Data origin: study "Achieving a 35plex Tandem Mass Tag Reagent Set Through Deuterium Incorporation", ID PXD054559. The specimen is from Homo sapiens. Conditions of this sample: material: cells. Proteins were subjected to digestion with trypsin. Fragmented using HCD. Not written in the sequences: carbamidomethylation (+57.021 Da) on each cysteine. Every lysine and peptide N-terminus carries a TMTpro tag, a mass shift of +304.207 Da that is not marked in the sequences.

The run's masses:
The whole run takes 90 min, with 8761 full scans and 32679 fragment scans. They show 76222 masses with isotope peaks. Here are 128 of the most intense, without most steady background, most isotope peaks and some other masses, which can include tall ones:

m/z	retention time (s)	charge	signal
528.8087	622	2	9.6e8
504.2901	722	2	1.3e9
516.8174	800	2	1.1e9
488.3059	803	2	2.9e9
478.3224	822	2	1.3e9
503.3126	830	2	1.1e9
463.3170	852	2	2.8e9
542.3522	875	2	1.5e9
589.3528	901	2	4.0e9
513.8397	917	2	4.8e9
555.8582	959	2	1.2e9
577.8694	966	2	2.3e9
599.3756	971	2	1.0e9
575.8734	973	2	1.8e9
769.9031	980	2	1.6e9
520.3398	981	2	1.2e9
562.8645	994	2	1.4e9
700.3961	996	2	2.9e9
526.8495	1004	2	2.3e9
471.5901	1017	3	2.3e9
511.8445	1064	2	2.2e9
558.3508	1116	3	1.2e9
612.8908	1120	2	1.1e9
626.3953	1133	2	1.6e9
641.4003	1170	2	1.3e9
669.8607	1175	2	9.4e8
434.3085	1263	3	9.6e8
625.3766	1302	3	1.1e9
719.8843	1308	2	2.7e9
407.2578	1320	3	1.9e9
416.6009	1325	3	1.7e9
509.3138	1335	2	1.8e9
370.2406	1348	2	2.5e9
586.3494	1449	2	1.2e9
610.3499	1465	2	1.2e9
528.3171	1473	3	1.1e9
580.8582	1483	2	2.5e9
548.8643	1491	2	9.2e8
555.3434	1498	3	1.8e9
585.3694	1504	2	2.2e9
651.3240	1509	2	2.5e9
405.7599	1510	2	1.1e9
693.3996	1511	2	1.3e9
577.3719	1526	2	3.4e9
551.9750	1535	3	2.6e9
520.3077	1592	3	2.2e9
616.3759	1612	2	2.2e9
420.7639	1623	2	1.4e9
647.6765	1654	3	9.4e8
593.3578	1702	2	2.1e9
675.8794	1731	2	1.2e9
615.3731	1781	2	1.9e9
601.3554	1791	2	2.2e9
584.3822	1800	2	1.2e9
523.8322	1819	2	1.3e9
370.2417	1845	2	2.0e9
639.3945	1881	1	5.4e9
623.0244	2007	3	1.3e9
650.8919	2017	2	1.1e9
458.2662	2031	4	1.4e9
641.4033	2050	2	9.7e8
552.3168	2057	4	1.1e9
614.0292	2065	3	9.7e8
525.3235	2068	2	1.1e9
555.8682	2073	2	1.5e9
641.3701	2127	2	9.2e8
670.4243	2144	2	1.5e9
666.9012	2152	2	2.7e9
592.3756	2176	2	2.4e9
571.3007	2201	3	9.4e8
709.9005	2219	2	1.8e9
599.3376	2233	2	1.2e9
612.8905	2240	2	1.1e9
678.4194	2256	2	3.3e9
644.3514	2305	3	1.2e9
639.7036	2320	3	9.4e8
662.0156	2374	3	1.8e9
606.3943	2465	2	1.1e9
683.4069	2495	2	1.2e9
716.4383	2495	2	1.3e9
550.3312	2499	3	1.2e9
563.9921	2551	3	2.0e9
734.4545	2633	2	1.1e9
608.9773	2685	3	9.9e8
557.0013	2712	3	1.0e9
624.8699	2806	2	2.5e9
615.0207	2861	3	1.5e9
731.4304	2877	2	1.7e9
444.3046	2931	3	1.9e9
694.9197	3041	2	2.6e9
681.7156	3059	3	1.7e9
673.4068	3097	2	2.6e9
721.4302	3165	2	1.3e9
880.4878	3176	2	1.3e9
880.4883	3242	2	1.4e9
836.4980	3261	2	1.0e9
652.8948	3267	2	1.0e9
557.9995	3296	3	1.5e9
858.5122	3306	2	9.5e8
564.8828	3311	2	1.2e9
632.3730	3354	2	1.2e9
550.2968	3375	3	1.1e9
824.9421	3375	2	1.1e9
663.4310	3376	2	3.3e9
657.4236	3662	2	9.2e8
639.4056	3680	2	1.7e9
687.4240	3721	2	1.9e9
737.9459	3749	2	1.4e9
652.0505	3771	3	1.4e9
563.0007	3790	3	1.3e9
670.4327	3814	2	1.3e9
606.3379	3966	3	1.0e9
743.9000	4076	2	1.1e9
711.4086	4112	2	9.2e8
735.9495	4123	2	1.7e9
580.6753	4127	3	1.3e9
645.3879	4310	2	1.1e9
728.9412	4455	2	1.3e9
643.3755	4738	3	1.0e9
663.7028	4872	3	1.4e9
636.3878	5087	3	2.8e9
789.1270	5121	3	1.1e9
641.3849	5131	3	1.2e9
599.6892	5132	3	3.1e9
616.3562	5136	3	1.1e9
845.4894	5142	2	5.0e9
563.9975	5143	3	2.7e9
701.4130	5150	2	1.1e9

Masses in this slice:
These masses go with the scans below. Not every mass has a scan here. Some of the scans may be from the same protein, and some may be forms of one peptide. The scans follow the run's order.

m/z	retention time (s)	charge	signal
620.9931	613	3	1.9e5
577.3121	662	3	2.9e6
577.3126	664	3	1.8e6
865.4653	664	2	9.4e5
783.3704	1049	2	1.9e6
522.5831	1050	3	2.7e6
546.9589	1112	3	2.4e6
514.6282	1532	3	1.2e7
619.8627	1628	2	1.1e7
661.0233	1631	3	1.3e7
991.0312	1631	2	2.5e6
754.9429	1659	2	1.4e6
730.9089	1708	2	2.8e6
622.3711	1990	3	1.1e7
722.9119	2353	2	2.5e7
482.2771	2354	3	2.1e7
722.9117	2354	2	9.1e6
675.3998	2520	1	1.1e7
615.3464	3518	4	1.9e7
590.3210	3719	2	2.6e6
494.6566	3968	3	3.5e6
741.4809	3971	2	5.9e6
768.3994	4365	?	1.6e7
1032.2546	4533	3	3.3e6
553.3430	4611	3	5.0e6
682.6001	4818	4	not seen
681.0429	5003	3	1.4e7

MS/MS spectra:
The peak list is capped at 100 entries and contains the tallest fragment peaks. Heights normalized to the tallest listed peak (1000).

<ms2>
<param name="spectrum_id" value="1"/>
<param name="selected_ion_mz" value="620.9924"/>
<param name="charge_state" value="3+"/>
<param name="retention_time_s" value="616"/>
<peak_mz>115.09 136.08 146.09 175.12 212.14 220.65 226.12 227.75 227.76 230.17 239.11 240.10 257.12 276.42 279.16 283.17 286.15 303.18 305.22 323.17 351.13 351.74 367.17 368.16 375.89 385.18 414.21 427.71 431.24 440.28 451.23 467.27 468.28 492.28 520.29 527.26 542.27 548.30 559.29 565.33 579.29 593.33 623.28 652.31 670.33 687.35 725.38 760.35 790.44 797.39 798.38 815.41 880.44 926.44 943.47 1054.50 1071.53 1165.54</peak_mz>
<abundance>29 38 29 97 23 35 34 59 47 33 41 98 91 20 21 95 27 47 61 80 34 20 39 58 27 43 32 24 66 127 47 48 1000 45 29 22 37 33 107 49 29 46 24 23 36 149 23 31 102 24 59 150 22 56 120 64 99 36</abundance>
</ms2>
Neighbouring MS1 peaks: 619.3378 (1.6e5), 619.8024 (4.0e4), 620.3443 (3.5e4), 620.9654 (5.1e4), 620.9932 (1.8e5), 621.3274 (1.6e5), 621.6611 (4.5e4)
Explained peaks: y1 +R 175.12 | y2 +Q 303.18 | y3 +Q 431.24 | y4 +Q 559.29 | y5 +Q 687.35 | y6 +Q 815.41 | y7 +Q 943.47 | y8 +Q 1071.53 | b1 +Y 468.28 | b2 +P 565.33 | b4 +PQ 790.44 | y2-NH3 286.15 | y3-NH3 414.21 | y4-NH3 542.27 | y5-NH3 670.33 | y6-NH3 798.38 | y7-NH3 926.44 | y8-NH3 1054.50 | a1 440.28 | internal PQ 226.12 | internal QQ 257.12 | internal PPQ 323.17 | internal QQQ 385.18 | internal PPQQ 451.23 | internal PPQQQ 579.29 | imm(Y) 136.08 | intact tag 305.22
First choice: YPPQQQQQQQQR
ID confidence: firm, 99%
Alternative assignments: none found

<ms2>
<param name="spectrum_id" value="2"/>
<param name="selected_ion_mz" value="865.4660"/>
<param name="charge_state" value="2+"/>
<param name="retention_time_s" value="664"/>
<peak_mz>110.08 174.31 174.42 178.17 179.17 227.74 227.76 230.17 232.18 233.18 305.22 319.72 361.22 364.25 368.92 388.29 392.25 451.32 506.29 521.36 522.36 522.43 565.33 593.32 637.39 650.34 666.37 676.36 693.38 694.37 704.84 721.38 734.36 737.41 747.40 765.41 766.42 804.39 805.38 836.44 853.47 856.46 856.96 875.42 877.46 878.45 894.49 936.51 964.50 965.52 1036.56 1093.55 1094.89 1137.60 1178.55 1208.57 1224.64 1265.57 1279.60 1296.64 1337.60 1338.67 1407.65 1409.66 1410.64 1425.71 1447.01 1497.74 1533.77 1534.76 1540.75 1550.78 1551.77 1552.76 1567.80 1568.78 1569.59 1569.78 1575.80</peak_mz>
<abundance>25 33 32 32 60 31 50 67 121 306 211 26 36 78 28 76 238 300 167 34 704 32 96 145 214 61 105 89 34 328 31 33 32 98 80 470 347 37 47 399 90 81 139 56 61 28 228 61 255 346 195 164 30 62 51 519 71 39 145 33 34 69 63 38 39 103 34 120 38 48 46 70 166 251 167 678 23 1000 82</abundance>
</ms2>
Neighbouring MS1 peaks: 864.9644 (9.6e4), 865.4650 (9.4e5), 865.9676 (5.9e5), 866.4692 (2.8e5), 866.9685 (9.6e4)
Explained peaks: y1 +K 451.32 | y2 +A 522.36 | y3 +D 637.39 | y4 +E 766.42 | y5 +Q 894.49 | y6 +A 965.52 | y7 +A 1036.56 | y8 +T 1137.60 | y9 +S 1224.64 | y10 +N 1338.67 | b1 +S 392.25 | b2 +N 506.29 | b3 +S 593.32 | b4 +T 694.37 | b5 +A 765.41 | b6 +A 836.44 | b7 +Q 964.50 | b8 +E 1093.55 | b9 +D 1208.57 | b10 +A 1279.60 | y5-NH3 877.46 | b4-H2O 676.36 | b5-H2O 747.40 | a1 364.25 | a3 565.33 | a4 666.37 | a5 737.41 | a7 936.51 | prec-H2O²⁺ 856.46 | prec-NH3²⁺ 856.96 | intact tag 305.22
First choice: SNSTAAQEDAK
ID confidence: firm, 99%
Alternative assignments: none found

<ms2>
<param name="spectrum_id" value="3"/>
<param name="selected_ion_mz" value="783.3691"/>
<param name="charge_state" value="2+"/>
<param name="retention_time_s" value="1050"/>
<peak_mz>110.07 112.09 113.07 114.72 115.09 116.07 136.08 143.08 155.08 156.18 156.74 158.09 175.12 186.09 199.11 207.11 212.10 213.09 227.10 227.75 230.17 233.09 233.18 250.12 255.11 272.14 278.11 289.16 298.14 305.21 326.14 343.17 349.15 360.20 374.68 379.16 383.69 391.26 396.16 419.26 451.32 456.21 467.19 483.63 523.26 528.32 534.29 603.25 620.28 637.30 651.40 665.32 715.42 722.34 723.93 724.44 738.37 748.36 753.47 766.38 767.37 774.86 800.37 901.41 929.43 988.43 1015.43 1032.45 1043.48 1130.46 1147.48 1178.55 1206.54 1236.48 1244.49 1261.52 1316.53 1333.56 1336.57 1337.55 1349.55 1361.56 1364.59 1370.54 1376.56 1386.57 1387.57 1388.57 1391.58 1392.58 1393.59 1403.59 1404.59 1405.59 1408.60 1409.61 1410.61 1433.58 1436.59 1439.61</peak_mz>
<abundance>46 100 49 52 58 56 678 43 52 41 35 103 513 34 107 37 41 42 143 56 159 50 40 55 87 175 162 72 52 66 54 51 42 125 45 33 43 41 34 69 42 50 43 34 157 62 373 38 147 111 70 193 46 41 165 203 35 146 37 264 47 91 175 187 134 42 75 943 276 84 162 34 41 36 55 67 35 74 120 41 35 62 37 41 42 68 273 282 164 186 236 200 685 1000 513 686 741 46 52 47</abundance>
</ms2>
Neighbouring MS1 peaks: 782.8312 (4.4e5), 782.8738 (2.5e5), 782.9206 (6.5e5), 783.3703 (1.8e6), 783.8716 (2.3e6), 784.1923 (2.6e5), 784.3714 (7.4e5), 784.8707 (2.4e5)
Explained peaks: y1 +R 175.12 | y2 +N 289.16 | y3 +A 360.20 | y4 +Y 523.26 | y5 +N 637.30 | y6 +Y 800.37 | y7 +T 901.41 | y8 +M 1032.45 | y9 +D 1147.48 | b1 +N 419.26 | b2 +D 534.29 | b3 +M 665.32 | b4 +T 766.38 | b5 +Y 929.43 | b6 +N 1043.48 | b7 +Y 1206.54 | y1-NH3 158.09 | y2-NH3 272.14 | y3-NH3 343.17 | y5-NH3 620.28 | y8-NH3 1015.43 | y9-NH3 1130.46 | b4-H2O 748.36 | a1 391.26 | a4 738.37 | a7 1178.55 | prec-NH3²⁺ 774.86 | internal NYA 349.15 | internal TYN 379.16 | internal MTY 396.16 | imm(R-NH3) 112.09 | imm(Y) 136.08 | intact tag 305.21
First choice: NDMTYNYANR
ID confidence: firm, 99%
Alternative assignments: none found

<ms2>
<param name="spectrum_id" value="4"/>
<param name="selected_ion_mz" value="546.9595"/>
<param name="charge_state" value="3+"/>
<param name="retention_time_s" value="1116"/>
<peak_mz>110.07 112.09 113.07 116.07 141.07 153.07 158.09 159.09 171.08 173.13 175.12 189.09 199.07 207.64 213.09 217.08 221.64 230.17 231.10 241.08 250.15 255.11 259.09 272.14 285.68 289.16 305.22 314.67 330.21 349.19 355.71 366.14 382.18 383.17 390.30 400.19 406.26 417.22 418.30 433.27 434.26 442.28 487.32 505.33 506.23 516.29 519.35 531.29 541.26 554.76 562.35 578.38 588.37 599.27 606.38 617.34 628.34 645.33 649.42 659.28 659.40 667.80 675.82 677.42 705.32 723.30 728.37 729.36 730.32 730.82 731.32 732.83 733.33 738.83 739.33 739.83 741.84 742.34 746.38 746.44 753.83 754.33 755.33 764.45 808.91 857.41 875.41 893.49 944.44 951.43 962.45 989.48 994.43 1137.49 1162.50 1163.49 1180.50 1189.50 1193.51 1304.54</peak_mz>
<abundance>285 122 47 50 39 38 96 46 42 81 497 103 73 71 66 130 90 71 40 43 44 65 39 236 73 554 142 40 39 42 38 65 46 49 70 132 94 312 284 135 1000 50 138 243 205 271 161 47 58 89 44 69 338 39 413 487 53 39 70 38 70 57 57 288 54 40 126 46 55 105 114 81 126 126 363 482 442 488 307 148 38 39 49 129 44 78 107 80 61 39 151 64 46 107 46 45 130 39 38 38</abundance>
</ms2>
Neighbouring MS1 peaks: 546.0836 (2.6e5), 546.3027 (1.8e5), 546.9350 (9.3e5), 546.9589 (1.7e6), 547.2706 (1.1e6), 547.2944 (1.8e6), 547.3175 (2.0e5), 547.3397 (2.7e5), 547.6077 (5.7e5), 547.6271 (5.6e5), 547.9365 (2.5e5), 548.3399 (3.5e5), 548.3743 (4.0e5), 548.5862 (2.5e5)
Explained peaks: y1 +R 175.12 | y2 +N 289.16 | y3 +Q 417.22 | y4 +V 516.29 | y5 +T 617.34 | y6 +E 746.38 | y8 +SE 962.45 | b1 +L 418.30 | b2 +S 505.33 | b3 +T 606.38 | b4 +A 677.42 | b5 +S 764.45 | b6 +E 893.49 | y1-NH3 158.09 | y2-NH3 272.14 | y3-NH3 400.19 | y6-H2O 728.37 | y7-H2O 857.41 | y8-H2O 944.44 | b2-H2O 487.32 | b3-H2O 588.37 | b4-H2O 659.40 | b5-H2O 746.44 | a1 390.30 | a3 578.38 | a4 649.42 | internal ST-H2O 171.08 | internal ST 189.09 | internal SE-H2O 199.07 | internal ET-H2O 213.09 | internal SE 217.08 | internal ET 231.10 | internal EE-H2O 241.08 | internal EE 259.09 | imm(R-NH3) 112.09 | intact tag 305.22
First choice: LSTASEETVQNR
ID confidence: firm, 99%
Alternative assignments: none found

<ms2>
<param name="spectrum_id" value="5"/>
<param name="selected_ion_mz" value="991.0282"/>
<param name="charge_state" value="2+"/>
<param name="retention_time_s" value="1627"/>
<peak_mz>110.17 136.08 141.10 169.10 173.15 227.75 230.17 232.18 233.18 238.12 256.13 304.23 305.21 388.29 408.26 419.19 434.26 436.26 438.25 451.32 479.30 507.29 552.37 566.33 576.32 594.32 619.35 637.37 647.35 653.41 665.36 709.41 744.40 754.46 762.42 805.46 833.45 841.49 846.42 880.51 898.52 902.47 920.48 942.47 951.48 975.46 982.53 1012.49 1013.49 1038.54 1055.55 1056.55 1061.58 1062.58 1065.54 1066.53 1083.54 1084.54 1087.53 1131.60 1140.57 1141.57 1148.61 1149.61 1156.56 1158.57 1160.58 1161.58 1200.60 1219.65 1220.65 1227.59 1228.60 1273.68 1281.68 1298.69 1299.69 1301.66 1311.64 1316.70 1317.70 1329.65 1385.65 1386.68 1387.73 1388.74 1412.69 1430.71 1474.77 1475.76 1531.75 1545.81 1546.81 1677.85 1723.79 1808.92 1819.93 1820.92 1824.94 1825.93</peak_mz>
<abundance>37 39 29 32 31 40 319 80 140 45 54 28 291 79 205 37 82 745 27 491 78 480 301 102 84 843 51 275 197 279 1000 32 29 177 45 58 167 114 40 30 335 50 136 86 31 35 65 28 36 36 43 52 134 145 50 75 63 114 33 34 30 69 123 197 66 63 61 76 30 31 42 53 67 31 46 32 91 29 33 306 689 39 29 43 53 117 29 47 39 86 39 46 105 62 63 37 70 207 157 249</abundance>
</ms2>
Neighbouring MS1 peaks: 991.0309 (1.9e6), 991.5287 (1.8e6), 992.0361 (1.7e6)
Explained peaks: y1 +K 451.32 | y2 +T 552.37 | y3 +T 653.41 | y4 +T 754.46 | y5 +S 841.49 | y6 +G 898.52 | y7 +Y 1061.58 | y8 +S 1148.61 | y9 +A 1219.65 | y10 +P 1316.70 | y11 +A 1387.73 | y12 +S 1474.77 | y13 +A 1545.81 | b1 +M 436.26 | b2 +A 507.29 | b3 +S 594.32 | b4 +A 665.36 | b5 +P 762.42 | b6 +A 833.45 | b7 +S 920.48 | b8 +Y 1083.54 | b9 +G 1140.57 | b10 +S 1227.59 | y6-H2O 880.51 | y10-H2O 1298.69 | b3-H2O 576.32 | b4-H2O 647.35 | b5-H2O 744.40 | b7-H2O 902.47 | b8-H2O 1065.54 | a1 408.26 | a2 479.30 | a3 566.33 | a4 637.37 | a6 805.46 | a8 1055.55 | internal AP-CO 141.10 | internal AP 169.10 | internal SAP-H2O 238.12 | internal SAP 256.13 | internal PASY 419.19 | imm(Y) 136.08 | intact tag 305.21 | a8 iso1 1056.55 | y7 iso1 1062.58 | y9 iso1 1220.65 | b10 iso1 1228.60
First choice: MASAPASYGSTTTK
ID confidence: firm, 99%
Alternative assignments: none found

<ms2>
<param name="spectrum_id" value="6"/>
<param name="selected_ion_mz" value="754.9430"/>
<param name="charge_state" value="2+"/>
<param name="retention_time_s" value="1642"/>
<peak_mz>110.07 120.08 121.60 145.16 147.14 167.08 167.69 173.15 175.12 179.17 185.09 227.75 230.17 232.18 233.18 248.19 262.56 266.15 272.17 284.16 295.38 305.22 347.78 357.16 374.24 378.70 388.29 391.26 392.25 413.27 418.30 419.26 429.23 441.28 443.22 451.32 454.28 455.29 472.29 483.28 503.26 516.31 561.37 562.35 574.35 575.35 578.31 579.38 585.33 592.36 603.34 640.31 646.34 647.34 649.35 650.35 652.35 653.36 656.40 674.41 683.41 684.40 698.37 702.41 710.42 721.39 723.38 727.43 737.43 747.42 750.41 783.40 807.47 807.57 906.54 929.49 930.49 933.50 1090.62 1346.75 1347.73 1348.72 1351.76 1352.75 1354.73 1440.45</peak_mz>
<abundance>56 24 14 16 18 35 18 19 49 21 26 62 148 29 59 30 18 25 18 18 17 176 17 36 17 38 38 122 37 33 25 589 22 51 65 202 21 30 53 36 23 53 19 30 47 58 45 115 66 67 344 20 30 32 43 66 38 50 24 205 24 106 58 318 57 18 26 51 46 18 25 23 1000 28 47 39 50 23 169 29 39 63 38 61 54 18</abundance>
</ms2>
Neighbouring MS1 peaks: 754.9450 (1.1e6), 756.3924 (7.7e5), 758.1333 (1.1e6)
Explained peaks: y1 +K 451.32 | y2 +Q 579.38 | y3 +M 710.42 | y4 +P 807.47 | y5 +V 906.54 | y7 +PS 1090.62 | b1 +N 419.26 | b2 +P 516.31 | b3 +S 603.34 | b4 +V 702.41 | y2-H2O 561.37 | y2-NH3 562.35 | b3-H2O 585.33 | b4-H2O 684.40 | a1 391.26 | a3 575.35 | a4 674.41 | internal PS-H2O 167.08 | internal PS 185.09 | internal PSV-H2O 266.15 | internal PSV 284.16 | internal PMQ 357.16 | intact tag 305.22
First choice: NPSVPMQK
ID confidence: firm, 99%
Alternative assignments: none found

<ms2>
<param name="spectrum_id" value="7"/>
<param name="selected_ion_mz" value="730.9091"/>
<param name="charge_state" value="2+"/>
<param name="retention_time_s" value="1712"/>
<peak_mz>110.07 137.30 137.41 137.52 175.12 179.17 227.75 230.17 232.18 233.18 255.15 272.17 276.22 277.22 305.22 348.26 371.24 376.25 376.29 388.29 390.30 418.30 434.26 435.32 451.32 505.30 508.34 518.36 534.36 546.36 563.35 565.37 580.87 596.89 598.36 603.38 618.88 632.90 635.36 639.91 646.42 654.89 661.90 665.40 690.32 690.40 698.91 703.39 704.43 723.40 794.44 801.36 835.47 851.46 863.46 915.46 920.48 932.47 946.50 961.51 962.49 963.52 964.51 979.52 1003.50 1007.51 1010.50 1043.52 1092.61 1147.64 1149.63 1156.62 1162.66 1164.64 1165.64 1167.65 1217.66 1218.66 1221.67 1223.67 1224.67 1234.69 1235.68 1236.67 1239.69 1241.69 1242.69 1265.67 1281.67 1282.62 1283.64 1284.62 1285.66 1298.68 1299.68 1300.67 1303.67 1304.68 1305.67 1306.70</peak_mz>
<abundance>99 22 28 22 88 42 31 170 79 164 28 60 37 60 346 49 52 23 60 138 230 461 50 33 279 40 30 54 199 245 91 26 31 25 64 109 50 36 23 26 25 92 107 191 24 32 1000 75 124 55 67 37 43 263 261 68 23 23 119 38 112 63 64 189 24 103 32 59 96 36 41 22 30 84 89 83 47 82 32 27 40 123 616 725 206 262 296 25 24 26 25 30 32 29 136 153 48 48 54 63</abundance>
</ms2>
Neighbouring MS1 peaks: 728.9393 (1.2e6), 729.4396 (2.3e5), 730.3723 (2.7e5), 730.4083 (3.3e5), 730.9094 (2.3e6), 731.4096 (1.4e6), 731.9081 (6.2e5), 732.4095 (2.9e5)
Explained peaks: y1 +K 451.32 | y2 +M[Oxidation] 598.36 | y5 +GEM 915.46 | y6 +Q 1043.52 | b1 +L 418.30 | b2 +Q 546.36 | b3 +G 603.38 | b5 +EM 863.46 | b6 +M[Oxidation] 1010.50 | y2-CH4SO 534.36 | y3-CH4SO 665.40 | y4-CH4SO 794.44 | y5-CH4SO 851.46 | y6-CH4SO 979.52 | b6-CH4SO 946.50 | a1 390.30 | a2 518.36 | a5 835.47 | prec-CH4SO²⁺ 698.91 | intact tag 305.22
First choice: LQGEMM[Oxidation]K
ID confidence: firm, 98%
Alternative assignments: none found

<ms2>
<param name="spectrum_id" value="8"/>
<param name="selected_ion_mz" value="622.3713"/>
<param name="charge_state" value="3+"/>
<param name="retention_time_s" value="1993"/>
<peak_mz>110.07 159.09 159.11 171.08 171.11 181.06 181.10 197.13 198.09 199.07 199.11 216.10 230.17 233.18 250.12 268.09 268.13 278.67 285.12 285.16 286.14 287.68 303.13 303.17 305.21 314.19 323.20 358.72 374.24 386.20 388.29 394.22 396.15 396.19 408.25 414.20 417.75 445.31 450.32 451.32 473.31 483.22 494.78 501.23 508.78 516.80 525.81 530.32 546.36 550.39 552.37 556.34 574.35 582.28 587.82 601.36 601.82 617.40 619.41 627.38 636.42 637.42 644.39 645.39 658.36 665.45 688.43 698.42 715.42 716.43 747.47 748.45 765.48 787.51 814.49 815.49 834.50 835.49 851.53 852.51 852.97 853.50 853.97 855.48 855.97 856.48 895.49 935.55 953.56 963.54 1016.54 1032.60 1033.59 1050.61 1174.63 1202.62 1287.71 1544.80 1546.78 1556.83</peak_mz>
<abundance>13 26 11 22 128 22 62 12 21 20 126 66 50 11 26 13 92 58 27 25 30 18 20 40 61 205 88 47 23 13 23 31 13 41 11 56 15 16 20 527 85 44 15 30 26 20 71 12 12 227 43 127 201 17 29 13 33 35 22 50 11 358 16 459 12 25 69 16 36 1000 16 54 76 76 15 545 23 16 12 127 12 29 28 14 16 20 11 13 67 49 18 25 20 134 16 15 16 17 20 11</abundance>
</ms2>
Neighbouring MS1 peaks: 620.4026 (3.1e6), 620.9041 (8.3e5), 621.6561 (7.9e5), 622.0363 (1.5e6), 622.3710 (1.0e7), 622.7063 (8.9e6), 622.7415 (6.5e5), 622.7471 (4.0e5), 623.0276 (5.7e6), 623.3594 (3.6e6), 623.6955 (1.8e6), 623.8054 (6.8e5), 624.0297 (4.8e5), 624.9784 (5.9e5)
Explained peaks: y1 +K 451.32 | y2 +V 550.39 | y3 +S 637.42 | y4 +Q 765.48 | y5 +S 852.51 | y6 +T 953.56 | y7 +P 1050.61 | y7²⁺ 525.81 | b2 +PA 473.31 | b3 +T 574.35 | b4 +A 645.39 | b5 +A 716.43 | b6 +V 815.49 | y3-H2O 619.41 | y4-H2O 747.47 | y4-NH3 748.45 | y4-H2O²⁺ 374.24 | y5-H2O 834.50 | y5-NH3 835.49 | y5-H2O²⁺ 417.75 | y6-H2O 935.55 | y7-H2O 1032.60 | y7-NH3 1033.59 | y7-H2O²⁺ 516.80 | b3-H2O 556.34 | b4-H2O 627.38 | b5-H2O 698.42 | a2 445.31 | a3 546.36 | a4 617.40 | a5 688.43 | internal AV 171.11 | internal PT-H2O 181.10 | internal VP 197.13 | internal SQ-H2O 198.09 | internal PT 199.11 | internal SQ 216.10 | internal PTS-H2O 268.13 | internal SQS-H2O 285.12 | internal PTS 286.14 | internal SQS 303.13 | internal PTSQ 414.20 | internal PTSQS 501.23 | intact tag 305.21
First choice: PATAAVPTSQSVK
ID confidence: firm, 99%
Alternative assignments: none found

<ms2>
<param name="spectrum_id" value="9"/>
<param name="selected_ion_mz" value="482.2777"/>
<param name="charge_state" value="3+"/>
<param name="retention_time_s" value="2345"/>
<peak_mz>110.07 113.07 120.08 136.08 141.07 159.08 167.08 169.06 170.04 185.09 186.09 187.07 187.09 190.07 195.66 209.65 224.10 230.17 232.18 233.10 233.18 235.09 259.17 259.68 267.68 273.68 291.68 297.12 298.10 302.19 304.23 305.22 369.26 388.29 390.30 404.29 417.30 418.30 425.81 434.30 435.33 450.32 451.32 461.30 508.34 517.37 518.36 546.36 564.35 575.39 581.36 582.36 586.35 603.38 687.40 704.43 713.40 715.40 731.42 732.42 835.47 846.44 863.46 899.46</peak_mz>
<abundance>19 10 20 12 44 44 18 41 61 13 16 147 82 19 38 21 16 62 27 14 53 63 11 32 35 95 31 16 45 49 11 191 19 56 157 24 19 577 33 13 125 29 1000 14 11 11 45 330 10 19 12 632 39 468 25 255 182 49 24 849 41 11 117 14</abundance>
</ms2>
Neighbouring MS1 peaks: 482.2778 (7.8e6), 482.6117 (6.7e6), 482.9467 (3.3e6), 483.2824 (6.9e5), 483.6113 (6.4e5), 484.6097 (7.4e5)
Against scan 7, this peptide measures about 15.99 Da lighter. Recurring here: that scan's b1, b2, b3, b5 and y1. Shifted by that mass: that scan's y2 to 582.36, y5 to 899.46.
Explained peaks: y1 +K 451.32 | y2 +M 582.36 | y2²⁺ 291.68 | y3 +M 713.40 | y5 +GE 899.46 | b1 +L 418.30 | b2 +Q 546.36 | b3 +G 603.38 | b4 +E 732.42 | b5 +M 863.46 | y1-NH3 434.30 | y2-H2O 564.35 | b3-NH3 586.35 | b4-NH3 715.40 | b5-NH3 846.44 | a1 390.30 | a2 518.36 | a3 575.39 | a4 704.43 | a5 835.47 | internal GE-CO 159.08 | internal GE-H2O 169.06 | internal QG 186.09 | internal GE 187.07 | intact tag 305.22
First choice: LQGEMMK
ID confidence: firm, 99%
Alternative assignments: none found

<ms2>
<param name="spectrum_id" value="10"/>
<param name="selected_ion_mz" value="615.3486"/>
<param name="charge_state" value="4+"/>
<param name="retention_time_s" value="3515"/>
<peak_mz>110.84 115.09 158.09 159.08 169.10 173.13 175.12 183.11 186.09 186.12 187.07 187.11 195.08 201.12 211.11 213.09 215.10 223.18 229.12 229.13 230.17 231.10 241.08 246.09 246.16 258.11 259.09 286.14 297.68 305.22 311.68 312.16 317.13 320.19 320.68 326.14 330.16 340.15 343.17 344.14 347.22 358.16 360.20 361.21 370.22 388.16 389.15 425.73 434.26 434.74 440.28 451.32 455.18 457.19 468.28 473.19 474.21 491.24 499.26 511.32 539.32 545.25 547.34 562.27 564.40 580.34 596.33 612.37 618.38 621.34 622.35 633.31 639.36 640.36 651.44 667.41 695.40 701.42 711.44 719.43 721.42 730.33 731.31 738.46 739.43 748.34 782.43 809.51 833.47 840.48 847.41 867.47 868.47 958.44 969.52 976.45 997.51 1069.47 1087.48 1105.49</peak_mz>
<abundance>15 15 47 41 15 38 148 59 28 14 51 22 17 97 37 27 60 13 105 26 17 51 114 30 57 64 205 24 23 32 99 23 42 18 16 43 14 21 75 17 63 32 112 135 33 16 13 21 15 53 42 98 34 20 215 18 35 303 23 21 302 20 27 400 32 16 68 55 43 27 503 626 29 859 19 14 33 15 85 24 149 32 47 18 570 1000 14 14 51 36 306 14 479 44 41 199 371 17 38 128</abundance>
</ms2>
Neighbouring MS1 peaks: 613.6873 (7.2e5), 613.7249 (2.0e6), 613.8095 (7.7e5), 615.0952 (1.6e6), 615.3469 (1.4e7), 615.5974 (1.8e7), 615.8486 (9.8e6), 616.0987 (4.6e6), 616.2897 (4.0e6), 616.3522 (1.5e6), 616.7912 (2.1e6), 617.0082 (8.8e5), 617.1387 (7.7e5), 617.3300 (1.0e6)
Explained peaks: y1 +K 451.32 | y2 +L 564.40 | y3 +S 651.44 | y5 +AS 809.51 | b1 +E 434.26 | b2 +L 547.34 | b3 +A 618.38 | b4 +T 719.43 | b5 +N 833.47 | b4-H2O 701.42 | intact tag 305.22
First choice: ELATNLNVGTSSSAASSLK
ID confidence: good, 90%
Alternative assignments: none found

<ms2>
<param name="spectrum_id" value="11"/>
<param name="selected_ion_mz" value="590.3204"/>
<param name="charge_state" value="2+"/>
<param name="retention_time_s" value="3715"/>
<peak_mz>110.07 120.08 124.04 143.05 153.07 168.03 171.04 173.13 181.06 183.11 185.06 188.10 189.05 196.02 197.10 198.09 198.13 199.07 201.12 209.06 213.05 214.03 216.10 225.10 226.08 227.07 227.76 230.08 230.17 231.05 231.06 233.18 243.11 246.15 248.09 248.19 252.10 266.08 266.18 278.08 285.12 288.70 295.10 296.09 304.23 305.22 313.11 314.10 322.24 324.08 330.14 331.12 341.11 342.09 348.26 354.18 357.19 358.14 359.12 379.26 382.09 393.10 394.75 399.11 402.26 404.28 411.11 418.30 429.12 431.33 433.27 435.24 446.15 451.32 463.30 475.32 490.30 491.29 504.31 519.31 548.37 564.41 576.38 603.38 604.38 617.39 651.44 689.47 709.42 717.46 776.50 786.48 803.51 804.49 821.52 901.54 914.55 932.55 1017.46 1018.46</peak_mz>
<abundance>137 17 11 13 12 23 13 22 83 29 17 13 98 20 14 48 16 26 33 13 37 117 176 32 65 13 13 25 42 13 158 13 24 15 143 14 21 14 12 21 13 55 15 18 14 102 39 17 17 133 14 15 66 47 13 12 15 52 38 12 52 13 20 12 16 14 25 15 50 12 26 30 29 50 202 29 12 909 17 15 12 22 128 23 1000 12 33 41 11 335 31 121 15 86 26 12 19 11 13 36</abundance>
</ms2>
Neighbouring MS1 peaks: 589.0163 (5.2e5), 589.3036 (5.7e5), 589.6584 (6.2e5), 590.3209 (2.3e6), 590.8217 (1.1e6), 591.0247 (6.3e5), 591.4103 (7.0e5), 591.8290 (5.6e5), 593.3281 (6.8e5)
Explained peaks: y2 +ND 248.09 | b1 +W 491.29 | b2 +I 604.38 | b3 +L 717.46 | b4 +S 804.49 | b5 +Q 932.55 | y2-H2O 230.08 | y2-NH3 231.06 | y3-H2O 358.14 | y3-NH3 359.12 | y4-NH3 446.15 | b4-H2O 786.48 | b5-H2O 914.55 | a1 463.30 | a2 576.38 | a3 689.47 | a4 776.50 | internal LS-CO 173.13 | internal LS-H2O 183.11 | internal SQ-CO 188.10 | internal SQ-H2O 198.09 | internal LS 201.12 | internal SQ 216.10 | internal QN 243.11 | internal SQN 330.14 | intact tag 305.22
First choice: WILSQND
ID confidence: good, 85%
Alternative assignments: none found

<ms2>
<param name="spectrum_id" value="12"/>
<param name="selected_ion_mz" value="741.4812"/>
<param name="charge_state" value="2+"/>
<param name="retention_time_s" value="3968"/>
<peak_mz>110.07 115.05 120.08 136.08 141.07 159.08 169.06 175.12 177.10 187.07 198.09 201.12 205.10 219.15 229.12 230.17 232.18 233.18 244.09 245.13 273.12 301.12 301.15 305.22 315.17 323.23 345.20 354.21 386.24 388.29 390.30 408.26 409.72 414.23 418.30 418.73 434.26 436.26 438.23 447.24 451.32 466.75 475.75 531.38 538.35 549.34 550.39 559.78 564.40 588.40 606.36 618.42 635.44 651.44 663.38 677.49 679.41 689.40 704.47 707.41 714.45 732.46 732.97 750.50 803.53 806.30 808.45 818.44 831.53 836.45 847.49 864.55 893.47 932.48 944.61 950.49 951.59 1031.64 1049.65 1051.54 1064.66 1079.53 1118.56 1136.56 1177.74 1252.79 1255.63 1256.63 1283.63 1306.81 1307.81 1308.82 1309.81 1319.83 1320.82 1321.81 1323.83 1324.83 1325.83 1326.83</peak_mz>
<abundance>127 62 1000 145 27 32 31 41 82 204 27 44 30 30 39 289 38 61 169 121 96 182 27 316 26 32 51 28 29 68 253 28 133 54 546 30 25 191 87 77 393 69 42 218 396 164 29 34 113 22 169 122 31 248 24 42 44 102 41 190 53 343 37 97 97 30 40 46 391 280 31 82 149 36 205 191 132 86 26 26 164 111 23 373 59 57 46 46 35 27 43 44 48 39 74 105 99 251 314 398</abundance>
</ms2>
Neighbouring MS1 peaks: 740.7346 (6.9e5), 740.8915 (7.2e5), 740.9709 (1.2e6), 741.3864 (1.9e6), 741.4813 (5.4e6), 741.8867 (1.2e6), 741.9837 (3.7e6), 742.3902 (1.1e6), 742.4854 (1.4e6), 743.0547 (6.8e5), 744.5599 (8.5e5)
Explained peaks: y1 +K 451.32 | y2 +S 538.35 | y3 +I 651.44 | y4 +V 750.50 | y5 +N 864.55 | y7 +LS 1064.66 | b1 +I 418.30 | b2 +L 531.38 | b3 +S 618.42 | b4 +N 732.46 | b5 +V 831.53 | b6 +I 944.61 | b7 +S 1031.64 | b4-H2O 714.45 | a1 390.30 | a4 704.47 | a5 803.53 | prec-NH3²⁺ 732.97 | internal SNV 301.15 | internal LSN 315.17 | internal LSNV 414.23 | intact tag 305.22
First choice: ILSNVISK
ID confidence: firm, 99%
Alternative assignments: none found

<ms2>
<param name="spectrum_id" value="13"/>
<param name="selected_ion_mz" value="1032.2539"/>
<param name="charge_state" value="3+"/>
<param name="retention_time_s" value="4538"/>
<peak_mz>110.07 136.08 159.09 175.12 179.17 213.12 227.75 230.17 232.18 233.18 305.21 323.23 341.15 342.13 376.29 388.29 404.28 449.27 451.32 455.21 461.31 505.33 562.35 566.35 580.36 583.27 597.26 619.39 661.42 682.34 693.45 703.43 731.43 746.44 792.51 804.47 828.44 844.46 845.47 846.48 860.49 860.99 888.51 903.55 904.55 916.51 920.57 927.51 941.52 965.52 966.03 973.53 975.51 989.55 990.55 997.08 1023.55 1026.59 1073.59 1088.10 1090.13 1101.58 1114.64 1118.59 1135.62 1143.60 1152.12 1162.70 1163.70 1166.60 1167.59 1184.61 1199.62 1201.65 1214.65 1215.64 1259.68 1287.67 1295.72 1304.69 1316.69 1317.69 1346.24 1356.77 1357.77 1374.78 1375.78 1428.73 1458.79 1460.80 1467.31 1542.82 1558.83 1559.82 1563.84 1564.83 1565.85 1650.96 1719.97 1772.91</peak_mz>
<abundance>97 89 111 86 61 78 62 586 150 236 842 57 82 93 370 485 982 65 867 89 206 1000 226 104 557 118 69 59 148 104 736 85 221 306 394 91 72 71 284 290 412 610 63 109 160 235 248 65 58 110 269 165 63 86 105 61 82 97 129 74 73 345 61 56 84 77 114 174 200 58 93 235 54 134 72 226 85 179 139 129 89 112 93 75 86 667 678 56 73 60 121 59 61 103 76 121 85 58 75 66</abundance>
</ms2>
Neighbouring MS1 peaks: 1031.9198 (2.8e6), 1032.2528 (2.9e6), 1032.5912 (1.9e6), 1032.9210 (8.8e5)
Explained peaks: y1 +K 451.32 | y2 +E 580.36 | y3 +L 693.45 | y4 +V 792.51 | y5 +Q 920.57 | y7 +EL 1162.70 | y9 +PD 1374.78 | y11²⁺ +WK 997.08 | b1 +V 404.28 | b2 +T 505.33 | b4 +PE 731.43 | b5 +N 845.47 | b6 +A 916.51 | b7 +G 973.53 | b8 +Q 1101.58 | b9 +W 1287.67 | b10 +K 1719.97 | b10²⁺ 860.49 | y2-H2O 562.35 | y5-NH3 903.55 | y9-H2O 1356.77 | b5-NH3 828.44 | a1 376.29 | a4 703.43 | a6 888.51 | a8 1073.59 | a9 1259.68 | internal PEN 341.15 | internal PDE 342.13 | internal PDEL 455.21 | internal PDELQ 583.27 | internal PENAGQ 597.26 | internal PDELQV 682.34 | internal GQWK 804.47 | imm(W) 159.09 | intact tag 305.21 | b10²⁺ iso1 860.99 | y5-NH3 iso1 904.55 | y7 iso1 1163.70 | y9-H2O iso1 1357.77 | y9 iso1 1375.78
First choice: VTPENAGQWKPDELQVLEK via the M+1 peak
ID confidence: good, 90%
Alternative assignments: none found

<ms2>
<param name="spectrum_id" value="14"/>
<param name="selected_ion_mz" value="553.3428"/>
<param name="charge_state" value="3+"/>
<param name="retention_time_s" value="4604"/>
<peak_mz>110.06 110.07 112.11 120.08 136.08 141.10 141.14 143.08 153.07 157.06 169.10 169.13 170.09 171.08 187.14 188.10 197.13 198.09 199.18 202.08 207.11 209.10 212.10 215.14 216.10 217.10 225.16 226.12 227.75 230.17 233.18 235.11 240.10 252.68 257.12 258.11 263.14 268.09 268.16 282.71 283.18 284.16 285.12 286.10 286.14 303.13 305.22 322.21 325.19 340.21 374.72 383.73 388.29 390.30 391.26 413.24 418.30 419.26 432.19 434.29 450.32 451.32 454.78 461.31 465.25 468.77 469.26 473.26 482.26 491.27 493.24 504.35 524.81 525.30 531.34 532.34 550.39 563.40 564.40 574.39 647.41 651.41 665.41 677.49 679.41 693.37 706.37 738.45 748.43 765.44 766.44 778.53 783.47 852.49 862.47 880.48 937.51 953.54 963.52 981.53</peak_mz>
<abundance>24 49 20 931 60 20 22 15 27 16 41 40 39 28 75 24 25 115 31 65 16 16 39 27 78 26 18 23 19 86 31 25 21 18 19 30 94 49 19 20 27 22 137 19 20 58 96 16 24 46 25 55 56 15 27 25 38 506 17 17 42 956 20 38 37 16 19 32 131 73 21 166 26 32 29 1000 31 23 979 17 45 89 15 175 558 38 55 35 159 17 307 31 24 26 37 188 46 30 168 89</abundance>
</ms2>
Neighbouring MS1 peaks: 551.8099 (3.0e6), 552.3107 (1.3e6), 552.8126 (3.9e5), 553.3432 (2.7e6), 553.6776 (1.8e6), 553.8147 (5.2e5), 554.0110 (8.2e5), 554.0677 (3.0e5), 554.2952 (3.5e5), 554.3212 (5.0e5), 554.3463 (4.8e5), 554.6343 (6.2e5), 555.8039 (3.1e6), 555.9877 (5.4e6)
Explained peaks: y1 +K 451.32 | y2 +L 564.40 | y2²⁺ 282.71 | y3 +L 677.49 | y4 +T 778.53 | b1 +N 419.26 | b2 +I 532.34 | b3 +F 679.41 | b4 +S 766.44 | b5 +N 880.48 | b6 +T 981.53 | y1-NH3 434.29 | b4-H2O 748.43 | b5-H2O 862.47 | b6-H2O 963.52 | a1 391.26 | a2 504.35 | a3 651.41 | a4 738.45 | a5 852.49 | a6 953.54 | internal TL-CO 187.14 | internal NT-CO 188.10 | internal TL-H2O 197.13 | internal NT-H2O 198.09 | internal SN 202.08 | internal FS-CO 207.11 | internal TL 215.14 | internal NT 216.10 | internal FS-H2O 217.10 | internal FS 235.11 | internal SNT-H2O 285.12 | internal SNT 303.13 | imm(F) 120.08 | intact tag 305.22
First choice: NIFSNTLLK
ID confidence: firm, 99%
Alternative assignments: none found

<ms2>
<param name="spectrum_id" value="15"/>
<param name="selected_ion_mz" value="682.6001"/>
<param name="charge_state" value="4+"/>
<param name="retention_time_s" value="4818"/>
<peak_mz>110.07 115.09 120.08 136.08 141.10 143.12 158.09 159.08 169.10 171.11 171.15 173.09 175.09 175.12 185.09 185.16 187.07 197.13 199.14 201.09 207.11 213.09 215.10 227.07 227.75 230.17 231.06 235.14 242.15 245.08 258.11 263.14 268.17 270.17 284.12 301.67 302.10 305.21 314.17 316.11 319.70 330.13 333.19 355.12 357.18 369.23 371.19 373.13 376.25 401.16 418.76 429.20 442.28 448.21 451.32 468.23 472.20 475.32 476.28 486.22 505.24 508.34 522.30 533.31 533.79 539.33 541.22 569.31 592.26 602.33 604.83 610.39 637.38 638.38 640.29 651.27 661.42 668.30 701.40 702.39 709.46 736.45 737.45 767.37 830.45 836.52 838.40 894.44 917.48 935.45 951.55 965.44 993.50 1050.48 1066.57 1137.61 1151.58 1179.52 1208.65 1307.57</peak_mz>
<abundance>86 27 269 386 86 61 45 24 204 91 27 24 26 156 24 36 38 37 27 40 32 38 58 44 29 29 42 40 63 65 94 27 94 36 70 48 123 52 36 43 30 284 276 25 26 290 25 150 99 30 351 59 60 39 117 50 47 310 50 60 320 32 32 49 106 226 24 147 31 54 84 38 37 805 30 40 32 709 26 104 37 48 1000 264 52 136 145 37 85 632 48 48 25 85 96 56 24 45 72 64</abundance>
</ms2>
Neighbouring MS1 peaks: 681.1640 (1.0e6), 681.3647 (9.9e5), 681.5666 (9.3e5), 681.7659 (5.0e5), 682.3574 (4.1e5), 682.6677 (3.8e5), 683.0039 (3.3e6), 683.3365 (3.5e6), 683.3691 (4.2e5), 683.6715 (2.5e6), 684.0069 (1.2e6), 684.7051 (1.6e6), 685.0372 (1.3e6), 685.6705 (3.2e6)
Explained peaks: y1 +R 175.12 | y3 +SA 333.19 | y4 +D 448.21 | y5 +G 505.24 | y6 +Y 668.30 | y7 +V 767.37 | y8 +A 838.40 | y9 +P 935.45 | y9²⁺ 468.23 | y10 +D 1050.48 | y11 +E 1179.52 | b1 +A 376.25 | b2 +V 475.32 | b3 +Y 638.38 | b4 +V 737.45 | b5 +V 836.52 | b6 +D 951.55 | b7 +D 1066.57 | b8 +A 1137.61 | b9 +A 1208.65 | y1-NH3 158.09 | y6-NH3 651.27 | a3 610.39 | a4 709.46 | internal PA-CO 141.10 | internal AV-CO 143.12 | internal SA 159.08 | internal PA 169.10 | internal AV 171.11 | internal VV-CO 171.15 | internal AE-CO 173.09 | internal DP-CO 185.09 | internal DA 187.07 | internal VV 199.14 | internal AE 201.09 | internal DP 213.09 | internal VD 215.10 | internal ED-H2O 227.07 | internal DD 231.06 | internal VY-CO 235.14 | internal AAV 242.15 | internal ED 245.08 | internal DAA 258.11 | internal VY 263.14 | internal PAV 268.17 | internal DPA 284.12 | internal DDA 302.10 | internal VVD 314.17 | internal AED 316.11 | internal VDD 330.13 | internal DAAV 357.18 | internal LGAE 371.19 | internal DDAA 373.13 | internal VDDA 401.16 | internal VVDD 429.20 | imm(Y) 136.08 | intact tag 305.21
First choice: AVYVVDDAAVLGAEDPAVYGDSAR
ID confidence: firm, 99%
Alternative assignments: none found

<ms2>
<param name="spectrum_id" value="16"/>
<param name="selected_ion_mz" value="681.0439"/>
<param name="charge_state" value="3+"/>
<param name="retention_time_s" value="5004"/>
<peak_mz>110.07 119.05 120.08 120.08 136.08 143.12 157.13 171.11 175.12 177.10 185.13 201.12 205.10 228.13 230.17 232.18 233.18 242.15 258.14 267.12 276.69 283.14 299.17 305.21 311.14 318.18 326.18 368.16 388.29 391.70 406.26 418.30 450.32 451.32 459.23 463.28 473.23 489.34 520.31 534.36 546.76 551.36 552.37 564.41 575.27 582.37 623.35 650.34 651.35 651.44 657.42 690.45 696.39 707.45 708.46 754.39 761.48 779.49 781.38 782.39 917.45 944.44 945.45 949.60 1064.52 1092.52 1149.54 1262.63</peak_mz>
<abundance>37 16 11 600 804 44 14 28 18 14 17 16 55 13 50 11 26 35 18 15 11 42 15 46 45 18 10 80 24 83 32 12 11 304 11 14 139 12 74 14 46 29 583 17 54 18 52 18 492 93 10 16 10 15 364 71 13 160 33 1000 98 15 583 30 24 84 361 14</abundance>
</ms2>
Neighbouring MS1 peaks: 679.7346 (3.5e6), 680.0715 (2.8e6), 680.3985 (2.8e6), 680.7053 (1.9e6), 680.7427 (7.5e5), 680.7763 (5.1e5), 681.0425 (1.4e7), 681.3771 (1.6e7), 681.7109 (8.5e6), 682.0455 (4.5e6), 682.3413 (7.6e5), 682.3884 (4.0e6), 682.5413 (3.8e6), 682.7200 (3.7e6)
Explained peaks: y1 +K 451.32 | y2 +T 552.37 | y2²⁺ 276.69 | y3 +V 651.44 | y4 +G 708.46 | y5 +A 779.49 | y7 +GL 949.60 | b1 +T 406.26 | b2 +G 463.28 | b3 +G 520.31 | b4 +M 651.35 | b5 +M 782.39 | b6 +Y 945.45 | b7 +F 1092.52 | b8 +G 1149.54 | b9 +L 1262.63 | y2-H2O 534.36 | y4-H2O 690.45 | y5-H2O 761.48 | a4 623.35 | a5 754.39 | a6 917.45 | a7 1064.52 | internal GL-CO 143.12 | internal LA-CO 157.13 | internal GL 171.11 | internal FG-CO 177.10 | internal LA 185.13 | internal VT 201.12 | internal FG 205.10 | internal AGV 228.13 | internal GLA 242.15 | internal GVT 258.14 | internal YF-CO 283.14 | internal GLAG 299.17 | internal YF 311.14 | internal FGL 318.18 | internal YFG 368.16 | imm(F) 120.08 | imm(Y) 136.08 | intact tag 305.21
First choice: TGGMMYFGLAGVTK
ID confidence: firm, 99%
Alternative assignments: none found

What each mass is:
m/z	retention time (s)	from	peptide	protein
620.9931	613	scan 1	YPPQQQQQQQQR	ARID1A
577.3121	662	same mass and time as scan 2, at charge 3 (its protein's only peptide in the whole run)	SNSTAAQEDAK	ZNF185 (rests on one peptide)
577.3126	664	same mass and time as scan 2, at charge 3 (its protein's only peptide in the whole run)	SNSTAAQEDAK	ZNF185 (rests on one peptide)
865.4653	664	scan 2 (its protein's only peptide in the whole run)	SNSTAAQEDAK	ZNF185 (rests on one peptide)
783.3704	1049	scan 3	NDMTYNYANR	ARID1A
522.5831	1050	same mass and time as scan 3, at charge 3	NDMTYNYANR	ARID1A
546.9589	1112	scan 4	LSTASEETVQNR	WDR62
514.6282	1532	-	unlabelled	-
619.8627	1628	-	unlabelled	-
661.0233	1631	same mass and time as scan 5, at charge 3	MASAPASYGSTTTK	SCFD1
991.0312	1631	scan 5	MASAPASYGSTTTK	SCFD1
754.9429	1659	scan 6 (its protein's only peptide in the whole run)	NPSVPMQK	NMT2 (rests on one peptide)
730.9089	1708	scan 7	LQGEMM[Oxidation]K	VAPA
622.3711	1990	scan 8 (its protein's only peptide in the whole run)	PATAAVPTSQSVK	ZHX1 (rests on one peptide)
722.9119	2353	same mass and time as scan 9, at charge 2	LQGEMMK	VAPA
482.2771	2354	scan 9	LQGEMMK	VAPA
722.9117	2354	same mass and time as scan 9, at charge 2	LQGEMMK	VAPA
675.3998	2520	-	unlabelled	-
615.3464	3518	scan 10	ELATNLNVGTSSSAASSLK	ARID1A (or a close relative)
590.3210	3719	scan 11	WILSQND	GALNT3
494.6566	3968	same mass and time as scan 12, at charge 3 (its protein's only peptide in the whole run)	ILSNVISK	DENND4A (rests on one peptide)
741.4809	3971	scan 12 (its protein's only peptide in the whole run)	ILSNVISK	DENND4A (rests on one peptide)
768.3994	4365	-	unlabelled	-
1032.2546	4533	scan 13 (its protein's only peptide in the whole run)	VTPENAGQWKPDELQVLEK via the M+1 peak	MED14 (rests on one peptide)
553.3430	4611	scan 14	NIFSNTLLK	WDR62
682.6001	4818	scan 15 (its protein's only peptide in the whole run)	AVYVVDDAAVLGAEDPAVYGDSAR	KTI12 (rests on one peptide)
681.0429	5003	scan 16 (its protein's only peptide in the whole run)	TGGMMYFGLAGVTK	DIP2B (rests on one peptide)

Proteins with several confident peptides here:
- Scans 1, 3 and 10: 3 peptides of AT-rich interactive domain-containing protein 1A (ARID1A, O14497). These scans cover residues 1075-1093, 1324-1335 and 1502-1511 of its 2285 residues. 1 of the peptides could also come from a close relative.
- Scans 4 and 14: 2 peptides of WD repeat-containing protein 62 (WDR62, O43379). These scans cover residues 48-59 and 453-461 of its 1518 residues.